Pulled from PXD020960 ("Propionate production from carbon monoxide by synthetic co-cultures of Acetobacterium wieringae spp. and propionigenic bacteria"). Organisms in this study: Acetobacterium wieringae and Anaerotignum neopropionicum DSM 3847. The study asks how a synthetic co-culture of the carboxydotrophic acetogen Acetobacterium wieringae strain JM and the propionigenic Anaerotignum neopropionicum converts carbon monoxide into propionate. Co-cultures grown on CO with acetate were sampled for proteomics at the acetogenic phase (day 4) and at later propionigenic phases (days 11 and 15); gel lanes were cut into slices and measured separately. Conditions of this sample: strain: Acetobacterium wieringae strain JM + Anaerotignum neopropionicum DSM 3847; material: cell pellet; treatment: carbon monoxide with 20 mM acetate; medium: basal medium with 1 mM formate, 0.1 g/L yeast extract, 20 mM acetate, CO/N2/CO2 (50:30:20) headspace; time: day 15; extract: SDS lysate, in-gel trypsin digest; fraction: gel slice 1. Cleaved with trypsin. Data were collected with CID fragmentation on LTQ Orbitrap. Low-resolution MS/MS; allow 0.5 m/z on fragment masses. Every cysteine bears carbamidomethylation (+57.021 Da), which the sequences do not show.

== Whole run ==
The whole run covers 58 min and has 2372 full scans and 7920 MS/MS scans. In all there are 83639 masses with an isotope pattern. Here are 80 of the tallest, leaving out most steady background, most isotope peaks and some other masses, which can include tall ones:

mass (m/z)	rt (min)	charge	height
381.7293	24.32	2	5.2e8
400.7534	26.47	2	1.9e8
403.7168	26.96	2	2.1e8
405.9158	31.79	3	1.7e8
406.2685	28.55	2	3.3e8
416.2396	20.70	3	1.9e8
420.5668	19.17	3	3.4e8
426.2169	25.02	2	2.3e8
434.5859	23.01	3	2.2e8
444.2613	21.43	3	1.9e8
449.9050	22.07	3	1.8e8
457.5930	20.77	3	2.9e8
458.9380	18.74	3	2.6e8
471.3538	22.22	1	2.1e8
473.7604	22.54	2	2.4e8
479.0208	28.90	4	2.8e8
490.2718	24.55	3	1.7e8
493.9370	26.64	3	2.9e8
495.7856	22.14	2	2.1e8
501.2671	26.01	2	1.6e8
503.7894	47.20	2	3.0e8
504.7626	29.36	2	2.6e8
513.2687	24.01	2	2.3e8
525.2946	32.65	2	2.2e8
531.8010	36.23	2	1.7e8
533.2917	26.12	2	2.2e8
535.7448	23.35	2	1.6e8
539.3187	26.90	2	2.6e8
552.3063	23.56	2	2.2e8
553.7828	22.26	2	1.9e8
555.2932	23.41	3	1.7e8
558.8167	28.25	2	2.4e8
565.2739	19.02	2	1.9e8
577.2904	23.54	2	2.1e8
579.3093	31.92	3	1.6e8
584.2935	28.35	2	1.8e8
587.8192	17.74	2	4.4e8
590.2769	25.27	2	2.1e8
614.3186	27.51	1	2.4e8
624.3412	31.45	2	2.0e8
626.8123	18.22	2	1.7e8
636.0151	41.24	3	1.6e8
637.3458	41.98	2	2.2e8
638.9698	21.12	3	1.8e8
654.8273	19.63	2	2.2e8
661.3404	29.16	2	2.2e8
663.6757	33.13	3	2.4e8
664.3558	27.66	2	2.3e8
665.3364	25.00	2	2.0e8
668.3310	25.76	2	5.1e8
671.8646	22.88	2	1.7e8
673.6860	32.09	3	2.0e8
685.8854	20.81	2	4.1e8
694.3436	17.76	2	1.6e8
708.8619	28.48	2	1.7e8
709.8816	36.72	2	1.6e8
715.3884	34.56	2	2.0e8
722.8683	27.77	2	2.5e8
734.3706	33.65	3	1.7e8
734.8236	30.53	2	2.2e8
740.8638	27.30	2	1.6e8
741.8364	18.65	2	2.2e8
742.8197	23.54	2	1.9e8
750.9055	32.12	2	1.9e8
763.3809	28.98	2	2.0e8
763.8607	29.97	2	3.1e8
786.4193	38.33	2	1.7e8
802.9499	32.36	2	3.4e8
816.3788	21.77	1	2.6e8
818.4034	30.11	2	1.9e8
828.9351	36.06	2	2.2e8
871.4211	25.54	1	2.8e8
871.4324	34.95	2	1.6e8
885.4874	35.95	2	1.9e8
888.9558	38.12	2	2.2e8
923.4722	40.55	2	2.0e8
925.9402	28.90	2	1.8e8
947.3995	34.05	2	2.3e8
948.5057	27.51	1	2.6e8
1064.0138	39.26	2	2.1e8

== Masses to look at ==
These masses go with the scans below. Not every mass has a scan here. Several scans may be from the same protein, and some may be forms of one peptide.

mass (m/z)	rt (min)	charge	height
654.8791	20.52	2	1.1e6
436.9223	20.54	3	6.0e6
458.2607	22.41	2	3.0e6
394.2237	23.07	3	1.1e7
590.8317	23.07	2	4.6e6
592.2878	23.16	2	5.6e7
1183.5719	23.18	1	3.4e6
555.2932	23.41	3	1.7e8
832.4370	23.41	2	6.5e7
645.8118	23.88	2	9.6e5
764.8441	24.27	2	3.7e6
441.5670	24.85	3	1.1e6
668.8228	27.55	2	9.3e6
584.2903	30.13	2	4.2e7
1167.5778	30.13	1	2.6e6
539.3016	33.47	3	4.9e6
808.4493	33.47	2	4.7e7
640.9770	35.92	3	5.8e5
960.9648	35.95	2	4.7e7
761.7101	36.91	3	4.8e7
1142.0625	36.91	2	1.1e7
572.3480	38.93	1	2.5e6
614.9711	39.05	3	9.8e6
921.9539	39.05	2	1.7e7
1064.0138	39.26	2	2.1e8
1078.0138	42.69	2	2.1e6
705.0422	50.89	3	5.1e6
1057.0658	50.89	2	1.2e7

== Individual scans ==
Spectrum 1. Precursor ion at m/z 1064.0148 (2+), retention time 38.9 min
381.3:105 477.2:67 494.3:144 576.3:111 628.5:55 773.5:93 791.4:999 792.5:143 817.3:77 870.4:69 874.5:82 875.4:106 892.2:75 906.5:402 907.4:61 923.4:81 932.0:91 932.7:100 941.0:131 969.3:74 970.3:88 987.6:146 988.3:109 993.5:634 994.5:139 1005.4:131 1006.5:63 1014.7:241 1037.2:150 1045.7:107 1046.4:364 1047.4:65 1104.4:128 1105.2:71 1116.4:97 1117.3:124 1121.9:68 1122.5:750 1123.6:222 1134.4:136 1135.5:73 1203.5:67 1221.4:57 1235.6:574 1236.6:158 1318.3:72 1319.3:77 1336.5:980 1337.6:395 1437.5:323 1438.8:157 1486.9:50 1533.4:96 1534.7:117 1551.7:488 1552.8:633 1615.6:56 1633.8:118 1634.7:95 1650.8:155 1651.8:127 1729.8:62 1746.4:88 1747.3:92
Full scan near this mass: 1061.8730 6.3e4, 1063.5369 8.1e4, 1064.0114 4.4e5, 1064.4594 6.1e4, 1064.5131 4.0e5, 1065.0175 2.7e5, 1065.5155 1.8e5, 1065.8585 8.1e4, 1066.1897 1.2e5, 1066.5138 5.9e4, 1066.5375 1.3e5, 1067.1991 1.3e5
Best match: VFDDVNTTLESDPAELSFK
ID confidence: 0.99
From: Copper amine oxidase-like N-terminal domain-containing protein (CLNEO_01590, A0A136WHZ4, Anaerotignum neopropionicum)
Peak annotations: 791.4: y_7, 1336.5: y_12 or b_12, 1122.5: y_10, 993.5: y_9, 1235.6: y_11, 1551.7: y_14, 906.5: y_8, 1437.5: y_13, 1014.7: y_18^2, 1123.6: y_10 M+1, 1236.6: y_11 M+1, 1650.8: y_15, 987.6: b_9-18, 494.3: y_4, 792.5: y_7 M+1, 994.5: y_9 M+1, 1134.4: b_10, 1005.4: b_9, 941.0: y_17^2, 1104.4: y_10-18, 1651.8: y_15 M+1, 1117.3: b_10-17, 1633.8: b_15 or y_15-17, 1534.7: y_14-17, 576.3: b_5, 988.3: b_9-17, 875.4: b_8-17, 381.3: y_3, 1116.4: b_10-18, 932.0: y_17-18^2, 874.5: b_8-18 or y_16-18^2, 892.2: b_8, 1135.5: b_10 M+1, 1203.5: b_11-18, 1006.5: b_9 M+1, 1729.8: b_16-17, 907.4: y_8 M+1, 1221.4: b_11, 1615.6: b_15-18

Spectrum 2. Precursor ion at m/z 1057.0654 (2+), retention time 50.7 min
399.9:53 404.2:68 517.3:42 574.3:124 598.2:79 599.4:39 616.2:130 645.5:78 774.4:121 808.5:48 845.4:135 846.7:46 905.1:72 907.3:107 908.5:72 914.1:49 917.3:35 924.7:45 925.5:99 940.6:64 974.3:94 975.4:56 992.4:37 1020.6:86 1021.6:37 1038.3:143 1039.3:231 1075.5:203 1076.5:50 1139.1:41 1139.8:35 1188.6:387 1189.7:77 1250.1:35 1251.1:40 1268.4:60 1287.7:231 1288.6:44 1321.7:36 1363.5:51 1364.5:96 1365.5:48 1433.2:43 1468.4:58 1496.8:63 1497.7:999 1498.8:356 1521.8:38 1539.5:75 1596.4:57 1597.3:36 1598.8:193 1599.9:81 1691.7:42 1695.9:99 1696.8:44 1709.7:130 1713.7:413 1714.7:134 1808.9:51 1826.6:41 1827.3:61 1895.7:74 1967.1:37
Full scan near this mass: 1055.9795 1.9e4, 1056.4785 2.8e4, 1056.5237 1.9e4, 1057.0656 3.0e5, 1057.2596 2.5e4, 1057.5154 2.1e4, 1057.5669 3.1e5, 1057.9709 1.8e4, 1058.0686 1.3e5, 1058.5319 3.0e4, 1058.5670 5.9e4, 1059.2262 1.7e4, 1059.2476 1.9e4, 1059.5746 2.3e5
Best match: NTAIDTPIVITEAEAGLWAK
ID confidence: 0.99
From: Copper amine oxidase-like N-terminal domain-containing protein (CLNEO_01590, A0A136WHZ4, Anaerotignum neopropionicum)
Peak annotations: 1497.7: y_14, 1713.7: y_16, 1188.6: y_11, 1498.8: y_14 M+1, 1287.7: y_12, 1075.5: y_10, 1598.8: y_15, 1038.3: b_10, 845.4: y_8, 1714.7: y_16 M+1, 616.2: b_6, 1709.7: b_17, 574.3: y_5, 774.4: y_7, 907.3: b_9-18, 1695.9: y_16-18, 925.5: b_9, 974.3: y_9, 1020.6: b_10-18, 1599.9: y_15 M+1, 598.2: b_6-18, 645.5: y_6, 1189.7: y_11 M+1, 1539.5: b_15, 1895.7: b_18, 404.2: y_3, 975.4: y_9 M+1, 1808.9: y_17-18, 1076.5: y_10 M+1, 914.1: y_17^2, 808.5: b_8-18, 1288.6: y_12 M+1, 1691.7: b_17-18, 517.3: y_4, 1521.8: b_15-18, 1967.1: b_19, 1321.7: b_13-18

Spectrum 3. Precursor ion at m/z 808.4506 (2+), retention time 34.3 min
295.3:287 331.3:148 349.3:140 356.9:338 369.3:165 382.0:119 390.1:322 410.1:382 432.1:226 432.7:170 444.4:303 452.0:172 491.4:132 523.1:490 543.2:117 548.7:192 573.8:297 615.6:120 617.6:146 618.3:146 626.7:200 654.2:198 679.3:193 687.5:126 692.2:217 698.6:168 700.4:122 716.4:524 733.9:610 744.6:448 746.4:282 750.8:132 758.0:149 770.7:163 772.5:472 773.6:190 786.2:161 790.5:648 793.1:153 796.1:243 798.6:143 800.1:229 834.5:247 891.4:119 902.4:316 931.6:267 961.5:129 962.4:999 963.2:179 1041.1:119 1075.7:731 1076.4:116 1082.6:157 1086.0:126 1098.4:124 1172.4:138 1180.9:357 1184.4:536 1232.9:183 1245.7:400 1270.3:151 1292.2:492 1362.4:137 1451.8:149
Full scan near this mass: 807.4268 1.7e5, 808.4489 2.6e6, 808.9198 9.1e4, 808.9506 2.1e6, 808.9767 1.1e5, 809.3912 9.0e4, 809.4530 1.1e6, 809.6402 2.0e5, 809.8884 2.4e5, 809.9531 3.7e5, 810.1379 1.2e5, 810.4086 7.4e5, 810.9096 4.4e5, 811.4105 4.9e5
Best match: ALEGGLLDTQSVTIAK
ID confidence: 0.99
From: Copper amine oxidase-like N-terminal domain-containing protein (CLNEO_01590, A0A136WHZ4, Anaerotignum neopropionicum)
Peak annotations: 962.4: y_9, 1075.7: y_10, 1184.4: b_12, 716.4: y_14^2, 523.1: b_6-18, 1245.7: y_12, 410.1: b_5-18, 746.4: y_7, 432.1: y_4, 654.2: b_7, 963.2: y_9 M+1, 1451.8: b_15-18, 331.3: y_3, 618.3: y_6

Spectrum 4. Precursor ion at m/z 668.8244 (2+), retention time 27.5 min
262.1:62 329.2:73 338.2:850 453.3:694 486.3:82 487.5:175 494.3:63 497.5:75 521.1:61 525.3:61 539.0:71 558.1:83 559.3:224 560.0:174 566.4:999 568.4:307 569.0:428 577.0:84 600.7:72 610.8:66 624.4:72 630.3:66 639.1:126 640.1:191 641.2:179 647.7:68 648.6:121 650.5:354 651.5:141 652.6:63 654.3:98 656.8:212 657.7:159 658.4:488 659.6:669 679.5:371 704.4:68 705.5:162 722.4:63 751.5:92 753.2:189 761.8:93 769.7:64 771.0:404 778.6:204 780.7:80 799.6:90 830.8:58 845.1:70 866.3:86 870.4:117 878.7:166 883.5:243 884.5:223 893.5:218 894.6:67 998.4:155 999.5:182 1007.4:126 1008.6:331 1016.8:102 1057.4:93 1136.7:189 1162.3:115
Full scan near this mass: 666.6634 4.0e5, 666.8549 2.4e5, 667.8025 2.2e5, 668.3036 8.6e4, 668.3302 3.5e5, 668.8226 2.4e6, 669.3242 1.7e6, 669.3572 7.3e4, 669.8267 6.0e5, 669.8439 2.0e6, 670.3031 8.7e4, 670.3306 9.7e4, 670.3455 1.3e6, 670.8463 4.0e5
Best match: AEQN[Deamidated]DVIIDYR
ID confidence: 0.95
From: Copper amine oxidase-like N-terminal domain-containing protein (CLNEO_01590, A0A136WHZ4, Anaerotignum neopropionicum)
Peak annotations: 566.4: y_4, 338.2: y_2, 453.3: y_3, 659.6: precursor-18^2, 658.4: b_6, 569.0: y_9^2, 679.5: y_5, 1008.6: y_8, 559.3: b_5, 893.5: y_7, 778.6: y_6, 1136.7: y_9, 999.5: b_9, 329.2: b_3, 624.4: y_10-18^2, 894.6: y_7 M+1, 630.3: a_6

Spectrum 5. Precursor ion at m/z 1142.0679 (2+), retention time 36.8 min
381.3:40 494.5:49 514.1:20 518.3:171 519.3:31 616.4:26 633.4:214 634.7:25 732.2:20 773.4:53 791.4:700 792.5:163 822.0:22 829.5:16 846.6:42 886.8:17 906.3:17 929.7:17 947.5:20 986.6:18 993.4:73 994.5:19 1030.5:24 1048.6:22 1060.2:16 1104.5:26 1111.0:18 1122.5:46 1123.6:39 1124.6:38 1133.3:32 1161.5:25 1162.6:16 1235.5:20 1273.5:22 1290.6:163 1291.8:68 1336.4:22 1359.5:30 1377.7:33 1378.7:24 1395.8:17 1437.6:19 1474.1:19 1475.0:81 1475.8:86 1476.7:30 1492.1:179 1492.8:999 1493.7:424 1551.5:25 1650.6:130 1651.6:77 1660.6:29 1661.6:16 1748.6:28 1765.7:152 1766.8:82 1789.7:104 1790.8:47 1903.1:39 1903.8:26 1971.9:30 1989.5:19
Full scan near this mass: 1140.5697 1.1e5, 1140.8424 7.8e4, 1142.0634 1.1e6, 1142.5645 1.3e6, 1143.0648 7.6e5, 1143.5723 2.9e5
Against scan 1, the neutral mass is about 156.11 Da heavier. The peaks in common include that scan's y_3, y_4, y_7, y_9, y_10, y_11 and y_15. Shifted by that mass: that scan's b_5 to 732.2 (b_6 here), b_8 to 1048.6 (b_9 here), b_9 to 1161.5 (b_10 here), b_10 to 1290.6 (b_11 here), b_11 to 1377.7 (b_12 here).
Best match: RVFDDVNTTLESDPAELSFK
ID confidence: 0.99
From: Copper amine oxidase-like N-terminal domain-containing protein (CLNEO_01590, A0A136WHZ4, Anaerotignum neopropionicum)
Peak annotations: 1492.8: b_13, 791.4: y_7, 1493.7: b_13 M+1, 633.4: b_5, 518.3: b_4, 1290.6: b_11, 792.5: y_7 M+1, 1765.7: y_16, 1650.6: y_15, 1789.7: b_16, 1475.8: b_13-17, 1766.8: y_16 M+1, 1651.6: y_15 M+1, 993.4: y_9, 1291.8: b_11 M+1, 773.4: y_7-18, 494.5: y_4, 1790.8: b_16 M+1, 1122.5: y_10, 846.6: b_7, 381.3: y_3, 1123.6: y_10 M+1, 1903.1: b_17, 1377.7: b_12, 519.3: b_4 M+1, 1476.7: b_13-17 M+1, 1971.9: b_18-18, 1104.5: y_10-18, 616.4: b_5-17, 1161.5: b_10, 1378.7: b_12 M+1, 1030.5: b_9-18, 1048.6: b_9, 732.2: b_6, 1235.5: y_11, 947.5: b_8, 994.5: y_9 M+1, 1162.6: b_10 M+1

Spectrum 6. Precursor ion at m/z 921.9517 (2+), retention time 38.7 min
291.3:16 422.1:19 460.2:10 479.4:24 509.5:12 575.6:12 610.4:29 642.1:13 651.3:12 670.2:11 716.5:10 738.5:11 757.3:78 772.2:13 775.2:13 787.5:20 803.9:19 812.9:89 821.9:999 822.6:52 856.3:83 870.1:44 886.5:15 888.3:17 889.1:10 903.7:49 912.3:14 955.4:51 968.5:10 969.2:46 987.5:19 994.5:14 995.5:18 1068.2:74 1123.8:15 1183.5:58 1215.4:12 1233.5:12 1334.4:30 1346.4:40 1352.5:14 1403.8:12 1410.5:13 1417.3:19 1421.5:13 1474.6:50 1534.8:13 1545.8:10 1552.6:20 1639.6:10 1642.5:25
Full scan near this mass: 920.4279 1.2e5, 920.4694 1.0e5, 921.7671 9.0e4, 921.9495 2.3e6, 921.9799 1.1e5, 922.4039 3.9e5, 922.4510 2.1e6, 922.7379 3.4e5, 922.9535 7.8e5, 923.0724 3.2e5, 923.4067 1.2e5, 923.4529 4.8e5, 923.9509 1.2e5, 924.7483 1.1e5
Best match: SIPAGAYDLVVM[Oxidation]TSMSGK
ID confidence: 0.99
From: Copper amine oxidase-like N-terminal domain-containing protein (CLNEO_01590, A0A136WHZ4, Anaerotignum neopropionicum)
Peak annotations: 821.9: y_16^2, 812.9: y_16-18^2, 856.3: y_8, 1183.5: y_11, 955.4: y_9, 1474.6: y_14, 1346.4: y_12, 1334.4: b_13, 610.4: y_6, 1642.5: y_16, 479.4: b_6-18, 1552.6: b_15

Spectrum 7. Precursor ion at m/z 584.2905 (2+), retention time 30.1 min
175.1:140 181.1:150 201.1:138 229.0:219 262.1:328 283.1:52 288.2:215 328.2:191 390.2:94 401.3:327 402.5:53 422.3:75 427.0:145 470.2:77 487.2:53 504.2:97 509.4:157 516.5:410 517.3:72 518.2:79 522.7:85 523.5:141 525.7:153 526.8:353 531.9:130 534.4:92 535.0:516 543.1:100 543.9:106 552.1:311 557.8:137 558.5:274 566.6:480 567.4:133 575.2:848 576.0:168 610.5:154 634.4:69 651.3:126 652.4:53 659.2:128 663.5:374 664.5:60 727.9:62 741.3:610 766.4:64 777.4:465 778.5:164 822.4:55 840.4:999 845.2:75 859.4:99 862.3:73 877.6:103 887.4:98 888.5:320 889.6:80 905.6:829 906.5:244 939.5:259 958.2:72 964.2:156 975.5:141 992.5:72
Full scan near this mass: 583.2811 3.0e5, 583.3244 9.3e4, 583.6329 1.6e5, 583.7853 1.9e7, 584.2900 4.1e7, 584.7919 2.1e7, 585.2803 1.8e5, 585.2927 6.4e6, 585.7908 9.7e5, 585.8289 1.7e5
Best match: DLVVMTSMSGK
ID confidence: 0.99
From: Copper amine oxidase-like N-terminal domain-containing protein (CLNEO_01590, A0A136WHZ4, Anaerotignum neopropionicum)
Peak annotations: 840.4: y_8, 575.2: precursor-18^2, 741.3: y_7, 526.8: y_10^2, 558.5: b_5, 939.5: y_9, 229.0: b_2, 328.2: b_3, 509.4: y_5, 610.5: y_6, 427.0: b_4, 201.1: a_2, 877.6: b_8, 859.4: b_8-18, 470.2: y_9^2, 422.3: y_4, 822.4: y_8-18

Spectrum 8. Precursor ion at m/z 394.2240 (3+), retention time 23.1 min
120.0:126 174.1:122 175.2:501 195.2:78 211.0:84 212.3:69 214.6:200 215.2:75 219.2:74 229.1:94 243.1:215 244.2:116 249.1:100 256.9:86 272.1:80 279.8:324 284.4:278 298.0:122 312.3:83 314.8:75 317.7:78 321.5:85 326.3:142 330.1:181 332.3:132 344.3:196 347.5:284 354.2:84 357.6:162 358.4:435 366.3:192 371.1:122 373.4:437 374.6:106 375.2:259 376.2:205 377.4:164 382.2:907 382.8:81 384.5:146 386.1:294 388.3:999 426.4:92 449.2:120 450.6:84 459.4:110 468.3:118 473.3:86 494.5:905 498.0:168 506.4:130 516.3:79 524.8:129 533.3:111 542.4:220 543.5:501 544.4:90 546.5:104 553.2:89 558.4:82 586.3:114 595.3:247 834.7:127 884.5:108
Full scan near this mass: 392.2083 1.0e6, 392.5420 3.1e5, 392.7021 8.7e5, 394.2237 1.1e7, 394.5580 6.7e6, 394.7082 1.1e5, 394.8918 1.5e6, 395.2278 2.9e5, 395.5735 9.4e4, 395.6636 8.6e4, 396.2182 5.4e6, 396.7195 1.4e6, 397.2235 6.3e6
Best match: ADKGTLTFTVK
ID confidence: 0.99
From: Copper amine oxidase-like N-terminal domain-containing protein (CLNEO_01590, A0A136WHZ4, Anaerotignum neopropionicum)
Peak annotations: 388.3: precursor-18^3, 494.5: y_4, 347.5: y_3, 344.3: b_7^2 or a_4, 498.0: y_9^2, 834.7: b_8, 468.3: b_9^2, 473.3: b_5

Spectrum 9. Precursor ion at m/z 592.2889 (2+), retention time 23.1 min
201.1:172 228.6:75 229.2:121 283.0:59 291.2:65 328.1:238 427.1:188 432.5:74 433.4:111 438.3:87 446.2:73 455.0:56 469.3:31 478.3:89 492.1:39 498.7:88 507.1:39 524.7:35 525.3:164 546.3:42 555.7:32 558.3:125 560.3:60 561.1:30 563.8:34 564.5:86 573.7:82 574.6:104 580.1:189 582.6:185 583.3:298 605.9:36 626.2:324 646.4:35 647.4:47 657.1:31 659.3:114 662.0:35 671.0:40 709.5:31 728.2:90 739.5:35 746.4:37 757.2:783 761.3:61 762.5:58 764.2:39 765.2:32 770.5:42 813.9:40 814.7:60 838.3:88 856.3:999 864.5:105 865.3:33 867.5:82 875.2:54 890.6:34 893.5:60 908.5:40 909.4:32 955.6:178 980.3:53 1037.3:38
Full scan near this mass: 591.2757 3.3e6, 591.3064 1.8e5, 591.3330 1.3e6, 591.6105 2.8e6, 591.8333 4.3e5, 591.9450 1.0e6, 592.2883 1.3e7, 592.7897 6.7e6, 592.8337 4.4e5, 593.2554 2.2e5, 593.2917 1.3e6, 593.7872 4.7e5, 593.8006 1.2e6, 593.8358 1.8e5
Compared with scan 7, the neutral mass is about 16.00 Da heavier. The peaks in common include that scan's b_2, b_3, b_4 and b_5. Shifted by that mass: scan 7's b_8 to 893.5, y_4 to 438.3, y_5 to 525.3, y_6 to 626.2, y_7 to 757.2.
Best match: DLVVMTSM[Oxidation]SGK
ID confidence: 0.99
From: Copper amine oxidase-like N-terminal domain-containing protein (CLNEO_01590, A0A136WHZ4, Anaerotignum neopropionicum)
Peak annotations: 856.3: y_8, 757.2: y_7, 626.2: y_6, 583.3: precursor-18^2, 328.1: b_3, 427.1: b_4, 955.6: y_9, 201.1: a_2, 525.3: y_5, 558.3: b_5, 229.2: b_2, 659.3: b_6, 728.2: b_7-18, 478.3: y_9^2, 838.3: y_8-18, 438.3: y_4, 291.2: y_3, 893.5: b_8, 507.1: y_5-18, 1037.3: b_10, 746.4: b_7

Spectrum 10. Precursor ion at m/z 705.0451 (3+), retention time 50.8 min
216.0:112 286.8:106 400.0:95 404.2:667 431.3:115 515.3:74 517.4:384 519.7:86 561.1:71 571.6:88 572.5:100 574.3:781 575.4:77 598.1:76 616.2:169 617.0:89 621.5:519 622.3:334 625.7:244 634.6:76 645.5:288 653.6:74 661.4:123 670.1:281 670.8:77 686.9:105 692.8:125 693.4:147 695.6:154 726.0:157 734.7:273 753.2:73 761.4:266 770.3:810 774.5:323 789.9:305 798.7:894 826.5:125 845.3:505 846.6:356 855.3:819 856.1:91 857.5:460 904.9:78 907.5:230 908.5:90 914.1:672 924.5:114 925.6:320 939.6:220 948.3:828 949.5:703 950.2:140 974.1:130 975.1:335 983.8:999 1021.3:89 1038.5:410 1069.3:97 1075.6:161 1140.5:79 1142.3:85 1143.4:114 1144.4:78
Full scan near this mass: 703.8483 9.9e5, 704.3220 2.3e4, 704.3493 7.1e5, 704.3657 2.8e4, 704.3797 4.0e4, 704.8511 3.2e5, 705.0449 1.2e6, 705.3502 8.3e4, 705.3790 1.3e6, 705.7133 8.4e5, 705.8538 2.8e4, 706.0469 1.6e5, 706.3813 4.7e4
Same neutral mass as scan 2, in a different charge state and at about the same time. Recurring here: that scan's y_3, y_4, y_5, y_6, y_7, y_8, y_10 and y_17^2.
Best match: NTAIDTPIVITEAEAGLWAK
ID confidence: 0.99
From: Copper amine oxidase-like N-terminal domain-containing protein (CLNEO_01590, A0A136WHZ4, Anaerotignum neopropionicum)
Peak annotations: 983.8: b_19^2, 798.7: b_16^2, 948.3: b_18^2, 855.3: b_17^2, 770.3: b_15^2, 574.3: y_5, 914.1: y_17^2, 404.2: y_3, 845.3: y_8, 857.5: y_16^2, 1038.5: b_10, 517.4: y_4, 975.1: b_19-18^2, 774.5: y_7, 925.6: b_9, 789.9: b_16-18^2, 645.5: y_6, 761.4: b_15-18^2, 907.5: b_9-18, 939.6: b_18-18^2, 616.2: b_6, 1075.6: y_10, 726.0: b_14-18^2, 826.5: b_8, 661.4: b_13-18^2, 216.0: b_2, 617.0: b_6 M+1, 519.7: b_10^2, 904.9: y_17-18^2, 575.4: y_5 M+1, 670.8: b_13^2, 515.3: b_5

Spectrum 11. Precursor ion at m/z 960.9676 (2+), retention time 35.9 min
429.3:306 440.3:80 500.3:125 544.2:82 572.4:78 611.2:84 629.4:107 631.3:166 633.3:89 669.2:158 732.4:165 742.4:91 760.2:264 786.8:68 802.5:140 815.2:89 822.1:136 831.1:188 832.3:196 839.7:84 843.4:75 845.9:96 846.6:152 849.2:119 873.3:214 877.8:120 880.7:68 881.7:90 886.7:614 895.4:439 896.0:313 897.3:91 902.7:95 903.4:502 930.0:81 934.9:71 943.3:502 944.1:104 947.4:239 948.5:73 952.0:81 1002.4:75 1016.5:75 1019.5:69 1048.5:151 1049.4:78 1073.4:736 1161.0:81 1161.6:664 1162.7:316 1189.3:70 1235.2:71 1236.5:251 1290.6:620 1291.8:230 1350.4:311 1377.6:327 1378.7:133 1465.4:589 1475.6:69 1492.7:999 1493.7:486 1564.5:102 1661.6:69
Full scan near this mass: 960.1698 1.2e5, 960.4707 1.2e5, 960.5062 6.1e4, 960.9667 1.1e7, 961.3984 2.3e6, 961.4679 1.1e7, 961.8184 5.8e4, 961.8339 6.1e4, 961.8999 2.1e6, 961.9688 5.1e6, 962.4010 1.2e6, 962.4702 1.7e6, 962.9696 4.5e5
Relative to scan 5, the neutral mass is about 362.20 Da lighter. Shared peaks include that scan's b_6, b_7, b_8, b_9, b_10, b_11, b_12 and b_13. Moved by the same mass: that scan's y_7 to 429.3 (y_4 here), y_9 to 631.3 (y_6 here), y_11 to 873.3 (y_8 here).
Best match: RVFDDVNTTLESDPAEL
ID confidence: 0.99
From: Copper amine oxidase-like N-terminal domain-containing protein (CLNEO_01590, A0A136WHZ4, Anaerotignum neopropionicum)
Peak annotations: 1492.7: b_13, 1161.6: b_10, 1290.6: b_11, 1493.7: b_13 M+1, 895.4: b_16^2, 1377.6: b_12, 1162.7: b_10 M+1, 429.3: y_4, 947.4: b_8, 873.3: y_8, 831.1: b_15^2, 631.3: y_6, 732.4: b_6, 846.6: b_7, 1048.5: b_9, 1378.7: b_12 M+1, 500.3: b_4-18, 742.4: y_7-18, 633.3: b_5, 544.2: y_5, 952.0: precursor-18^2, 572.4: b_10-18^2, 1049.4: b_9 M+1, 948.5: b_8 M+1, 1475.6: b_13-17

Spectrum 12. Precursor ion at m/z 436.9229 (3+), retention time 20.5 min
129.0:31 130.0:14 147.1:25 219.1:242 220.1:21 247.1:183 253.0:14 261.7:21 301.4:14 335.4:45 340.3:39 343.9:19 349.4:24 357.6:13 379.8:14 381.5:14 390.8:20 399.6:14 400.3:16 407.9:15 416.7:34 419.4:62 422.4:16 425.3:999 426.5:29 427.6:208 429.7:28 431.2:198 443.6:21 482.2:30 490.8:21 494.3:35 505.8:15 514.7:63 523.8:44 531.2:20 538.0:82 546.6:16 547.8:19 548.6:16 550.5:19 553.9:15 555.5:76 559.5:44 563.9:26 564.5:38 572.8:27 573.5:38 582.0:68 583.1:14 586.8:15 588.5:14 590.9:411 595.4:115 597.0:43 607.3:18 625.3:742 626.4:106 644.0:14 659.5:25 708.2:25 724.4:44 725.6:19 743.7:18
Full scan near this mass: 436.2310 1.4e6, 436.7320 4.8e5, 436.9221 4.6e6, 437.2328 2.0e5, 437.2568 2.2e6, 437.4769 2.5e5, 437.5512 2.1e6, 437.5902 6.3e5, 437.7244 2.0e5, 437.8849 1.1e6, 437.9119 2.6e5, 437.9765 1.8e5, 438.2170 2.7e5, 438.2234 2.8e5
Best match: KADKGTLTFTVK
ID confidence: 0.99
From: Copper amine oxidase-like N-terminal domain-containing protein (CLNEO_01590, A0A136WHZ4, Anaerotignum neopropionicum)
Peak annotations: 590.9: y_11^2, 431.2: precursor-18^3, 595.4: y_5, 555.5: y_10^2, 494.3: y_4, 147.1: y_1

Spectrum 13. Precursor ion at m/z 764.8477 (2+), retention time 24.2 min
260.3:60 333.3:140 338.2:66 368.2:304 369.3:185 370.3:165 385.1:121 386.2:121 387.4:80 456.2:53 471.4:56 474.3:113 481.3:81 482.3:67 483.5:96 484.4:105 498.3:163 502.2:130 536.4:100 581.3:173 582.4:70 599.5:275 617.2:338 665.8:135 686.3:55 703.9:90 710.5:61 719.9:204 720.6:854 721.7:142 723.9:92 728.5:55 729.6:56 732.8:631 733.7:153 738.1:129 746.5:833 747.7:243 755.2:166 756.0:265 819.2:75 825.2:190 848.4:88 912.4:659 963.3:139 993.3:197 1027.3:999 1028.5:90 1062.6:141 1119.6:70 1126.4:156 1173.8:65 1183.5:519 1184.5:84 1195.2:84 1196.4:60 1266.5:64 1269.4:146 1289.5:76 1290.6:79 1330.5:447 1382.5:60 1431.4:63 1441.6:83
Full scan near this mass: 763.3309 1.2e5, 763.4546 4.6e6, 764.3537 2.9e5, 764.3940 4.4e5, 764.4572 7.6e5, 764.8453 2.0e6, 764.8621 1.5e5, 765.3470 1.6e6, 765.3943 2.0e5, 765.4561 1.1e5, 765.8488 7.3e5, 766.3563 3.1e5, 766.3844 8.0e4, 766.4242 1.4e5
Best match: PTFGVDSSSDM[Oxidation]ELK
ID confidence: 0.99
From: Copper amine oxidase-like N-terminal domain-containing protein (CLNEO_01590, A0A136WHZ4, Anaerotignum neopropionicum)
Peak annotations: 1027.3: y_9, 912.4: y_8, 1183.5: y_11, 1330.5: y_12, 617.2: b_6, 756.0: precursor-18^2, 993.3: b_10, 825.2: y_7, 1126.4: y_10, 1269.4: b_12, 665.8: y_12^2, 502.2: b_5, 738.1: y_6, 385.1: b_4-18, 474.3: a_5, 1028.5: y_9 M+1, 1184.5: y_11 M+1, 1431.4: y_13, 1382.5: b_13, 260.3: y_2, 686.3: b_7-18

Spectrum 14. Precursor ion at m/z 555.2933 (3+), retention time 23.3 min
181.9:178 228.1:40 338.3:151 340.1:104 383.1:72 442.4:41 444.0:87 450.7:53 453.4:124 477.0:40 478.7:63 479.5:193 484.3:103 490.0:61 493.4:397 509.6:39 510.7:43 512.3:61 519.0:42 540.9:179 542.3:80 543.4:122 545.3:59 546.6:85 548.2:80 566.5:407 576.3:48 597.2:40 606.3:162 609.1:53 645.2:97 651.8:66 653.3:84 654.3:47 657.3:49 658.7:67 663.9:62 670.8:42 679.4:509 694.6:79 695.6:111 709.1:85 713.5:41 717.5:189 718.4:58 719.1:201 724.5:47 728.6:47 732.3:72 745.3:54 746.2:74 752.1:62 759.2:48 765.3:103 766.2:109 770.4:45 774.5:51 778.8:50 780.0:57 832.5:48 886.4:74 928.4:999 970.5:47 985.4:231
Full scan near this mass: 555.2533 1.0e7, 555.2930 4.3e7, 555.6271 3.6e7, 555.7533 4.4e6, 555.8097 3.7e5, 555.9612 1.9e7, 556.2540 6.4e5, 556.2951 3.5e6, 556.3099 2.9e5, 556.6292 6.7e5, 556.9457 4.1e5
Against scan 4, this peptide measures about 327.22 Da heavier. Recurring here: that scan's y_2, y_3, y_4 and y_5.
Best match: TVKAEQNDVIIDYR
ID confidence: 0.99
From: Copper amine oxidase-like N-terminal domain-containing protein (CLNEO_01590, A0A136WHZ4, Anaerotignum neopropionicum)
Peak annotations: 679.4: y_5, 566.5: y_4, 493.4: b_9^2, 540.9: b_10-18^2, 606.3: b_11^2, 338.3: y_2, 453.4: y_3, 484.3: b_9-18^2, 444.0: b_8^2

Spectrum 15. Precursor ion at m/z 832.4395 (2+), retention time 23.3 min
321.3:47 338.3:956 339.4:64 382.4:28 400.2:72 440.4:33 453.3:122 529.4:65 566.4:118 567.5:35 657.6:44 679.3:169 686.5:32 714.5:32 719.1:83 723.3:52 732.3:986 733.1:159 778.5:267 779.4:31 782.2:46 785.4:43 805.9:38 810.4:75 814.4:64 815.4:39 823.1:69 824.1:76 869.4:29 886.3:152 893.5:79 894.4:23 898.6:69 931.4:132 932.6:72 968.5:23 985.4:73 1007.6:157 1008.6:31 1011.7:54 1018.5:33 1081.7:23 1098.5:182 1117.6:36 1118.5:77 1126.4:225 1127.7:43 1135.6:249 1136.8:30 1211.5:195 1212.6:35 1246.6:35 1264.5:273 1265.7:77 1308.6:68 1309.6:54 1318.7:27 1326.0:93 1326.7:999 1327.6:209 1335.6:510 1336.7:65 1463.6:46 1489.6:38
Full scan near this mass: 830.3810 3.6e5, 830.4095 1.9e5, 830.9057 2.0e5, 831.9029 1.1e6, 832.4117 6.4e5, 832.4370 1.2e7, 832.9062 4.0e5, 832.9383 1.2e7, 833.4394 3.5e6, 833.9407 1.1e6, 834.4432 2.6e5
Same neutral mass as scan 14, at another charge and at about the same time. The peaks in common include scan 14's y_2, y_3, y_4 and y_5.
Best match: TVKAEQNDVIIDYR
ID confidence: 0.99
From: Copper amine oxidase-like N-terminal domain-containing protein (CLNEO_01590, A0A136WHZ4, Anaerotignum neopropionicum)
Peak annotations: 1326.7: b_12, 732.3: y_12^2, 338.3: y_2, 1335.6: y_11, 1264.5: y_10, 778.5: y_6, 1135.6: y_9, 1327.6: b_12 M+1, 1211.5: b_11, 1098.5: b_10, 679.3: y_5, 1007.6: y_8, 886.3: b_8, 453.3: y_3, 566.4: y_4, 893.5: y_7, 1265.7: y_10 M+1, 1118.5: y_9-17, 985.4: b_9, 400.2: b_4, 1308.6: b_12-18, 529.4: b_5, 1336.7: y_11 M+1, 1463.6: y_12, 657.6: b_6, 1489.6: b_13, 1117.6: y_9-18, 567.5: y_4 M+1, 1246.6: y_10-18, 1212.6: b_11 M+1, 1008.6: y_8 M+1, 779.4: y_6 M+1, 1136.8: y_9 M+1, 869.4: b_8-17, 382.4: b_4-18, 1318.7: y_11-17, 894.4: y_7 M+1, 968.5: b_9-17

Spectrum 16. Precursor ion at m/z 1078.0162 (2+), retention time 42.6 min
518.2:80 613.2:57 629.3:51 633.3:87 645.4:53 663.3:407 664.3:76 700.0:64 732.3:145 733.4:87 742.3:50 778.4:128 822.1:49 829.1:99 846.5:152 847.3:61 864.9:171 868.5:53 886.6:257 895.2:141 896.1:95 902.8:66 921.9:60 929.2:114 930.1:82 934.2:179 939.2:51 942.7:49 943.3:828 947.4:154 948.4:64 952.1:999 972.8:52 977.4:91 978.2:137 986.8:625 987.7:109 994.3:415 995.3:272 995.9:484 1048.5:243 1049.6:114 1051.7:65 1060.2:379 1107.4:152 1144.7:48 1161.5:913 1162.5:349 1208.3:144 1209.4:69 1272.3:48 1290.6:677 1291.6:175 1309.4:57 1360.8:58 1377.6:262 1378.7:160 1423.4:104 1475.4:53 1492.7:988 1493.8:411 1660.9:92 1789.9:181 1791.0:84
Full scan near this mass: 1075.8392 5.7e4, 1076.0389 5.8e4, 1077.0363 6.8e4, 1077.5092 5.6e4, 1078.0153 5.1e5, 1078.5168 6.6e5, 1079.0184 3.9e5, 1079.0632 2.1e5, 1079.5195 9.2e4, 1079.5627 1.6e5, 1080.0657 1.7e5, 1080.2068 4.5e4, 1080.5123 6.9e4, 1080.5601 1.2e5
Against scan 5, the neutral mass is about 128.10 Da lighter. Shared peaks include scan 5's b_7, b_8, b_9, b_10, b_11, b_12, b_13 and b_16. Moved by the same mass: scan 5's y_7 to 663.3 (y_6 here), y_10 to 994.3 (y_9 here), y_11 to 1107.4 (y_10 here).
Best match: RVFDDVNTTLESDPAELSF
ID confidence: 0.99
From: Copper amine oxidase-like N-terminal domain-containing protein (CLNEO_01590, A0A136WHZ4, Anaerotignum neopropionicum)
Peak annotations: 952.1: b_17^2, 1492.7: b_13, 1161.5: b_10, 1290.6: b_11, 995.9: b_18^2, 994.3: y_9, 1493.8: b_13 M+1, 663.3: y_6, 1162.5: b_10 M+1, 995.3: y_9 M+1, 1377.6: b_12, 1048.5: b_9, 1789.9: b_16, 1291.6: b_11 M+1, 1378.7: b_12 M+1, 947.4: b_8, 846.5: b_7, 1107.4: y_10, 732.3: b_6, 1208.3: y_11, 778.4: y_7, 1049.6: b_9 M+1, 1423.4: y_13, 1660.9: b_15, 633.3: b_5, 733.4: b_6 M+1, 1791.0: b_16 M+1, 518.2: b_4, 664.3: y_6 M+1, 1209.4: y_11 M+1, 948.4: b_8 M+1, 1309.4: y_12, 645.4: y_6-18, 1144.7: b_10-17

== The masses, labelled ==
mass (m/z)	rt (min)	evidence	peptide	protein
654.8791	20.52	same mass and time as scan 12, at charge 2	KADKGTLTFTVK	Copper amine oxidase-like N-terminal domain-containing protein (A0A136WHZ4)
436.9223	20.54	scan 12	KADKGTLTFTVK	Copper amine oxidase-like N-terminal domain-containing protein (A0A136WHZ4)
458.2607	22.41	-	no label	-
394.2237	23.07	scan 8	ADKGTLTFTVK	Copper amine oxidase-like N-terminal domain-containing protein (A0A136WHZ4)
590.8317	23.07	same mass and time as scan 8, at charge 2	ADKGTLTFTVK	Copper amine oxidase-like N-terminal domain-containing protein (A0A136WHZ4)
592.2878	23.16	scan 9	DLVVMTSM[Oxidation]SGK	Copper amine oxidase-like N-terminal domain-containing protein (A0A136WHZ4)
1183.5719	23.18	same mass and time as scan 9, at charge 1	DLVVMTSM[Oxidation]SGK	Copper amine oxidase-like N-terminal domain-containing protein (A0A136WHZ4)
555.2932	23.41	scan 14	TVKAEQNDVIIDYR	Copper amine oxidase-like N-terminal domain-containing protein (A0A136WHZ4)
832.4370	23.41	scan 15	TVKAEQNDVIIDYR	Copper amine oxidase-like N-terminal domain-containing protein (A0A136WHZ4)
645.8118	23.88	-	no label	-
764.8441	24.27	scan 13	PTFGVDSSSDM[Oxidation]ELK	Copper amine oxidase-like N-terminal domain-containing protein (A0A136WHZ4)
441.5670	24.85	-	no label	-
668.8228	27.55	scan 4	AEQN[Deamidated]DVIIDYR	Copper amine oxidase-like N-terminal domain-containing protein (A0A136WHZ4)
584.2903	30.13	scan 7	DLVVMTSMSGK	Copper amine oxidase-like N-terminal domain-containing protein (A0A136WHZ4)
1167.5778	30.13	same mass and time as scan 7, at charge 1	DLVVMTSMSGK	Copper amine oxidase-like N-terminal domain-containing protein (A0A136WHZ4)
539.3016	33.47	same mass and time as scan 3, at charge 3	ALEGGLLDTQSVTIAK	Copper amine oxidase-like N-terminal domain-containing protein (A0A136WHZ4)
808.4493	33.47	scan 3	ALEGGLLDTQSVTIAK	Copper amine oxidase-like N-terminal domain-containing protein (A0A136WHZ4)
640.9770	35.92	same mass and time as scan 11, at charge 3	RVFDDVNTTLESDPAEL	Copper amine oxidase-like N-terminal domain-containing protein (A0A136WHZ4)
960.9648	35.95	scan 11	RVFDDVNTTLESDPAEL	Copper amine oxidase-like N-terminal domain-containing protein (A0A136WHZ4)
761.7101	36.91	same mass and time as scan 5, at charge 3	RVFDDVNTTLESDPAELSFK	Copper amine oxidase-like N-terminal domain-containing protein (A0A136WHZ4)
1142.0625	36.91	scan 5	RVFDDVNTTLESDPAELSFK	Copper amine oxidase-like N-terminal domain-containing protein (A0A136WHZ4)
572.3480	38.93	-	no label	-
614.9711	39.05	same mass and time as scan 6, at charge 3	SIPAGAYDLVVM[Oxidation]TSMSGK	Copper amine oxidase-like N-terminal domain-containing protein (A0A136WHZ4)
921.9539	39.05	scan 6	SIPAGAYDLVVM[Oxidation]TSMSGK	Copper amine oxidase-like N-terminal domain-containing protein (A0A136WHZ4)
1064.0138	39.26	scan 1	VFDDVNTTLESDPAELSFK	Copper amine oxidase-like N-terminal domain-containing protein (A0A136WHZ4)
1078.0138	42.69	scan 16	RVFDDVNTTLESDPAELSF	Copper amine oxidase-like N-terminal domain-containing protein (A0A136WHZ4)
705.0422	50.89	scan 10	NTAIDTPIVITEAEAGLWAK	Copper amine oxidase-like N-terminal domain-containing protein (A0A136WHZ4)
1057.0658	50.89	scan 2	NTAIDTPIVITEAEAGLWAK	Copper amine oxidase-like N-terminal domain-containing protein (A0A136WHZ4)

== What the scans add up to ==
- Scans 1, 2, 3, 4, 5, 6, 7, 8, 9, 10, 11, 12, 13, 14, 15 and 16: 13 peptides of Copper amine oxidase-like N-terminal domain-containing protein (CLNEO_01590, A0A136WHZ4, Anaerotignum neopropionicum). These scans cover residues 451-470, 486-501, 507-540, 560-573, 576-587 and 608-625 of its 802 residues.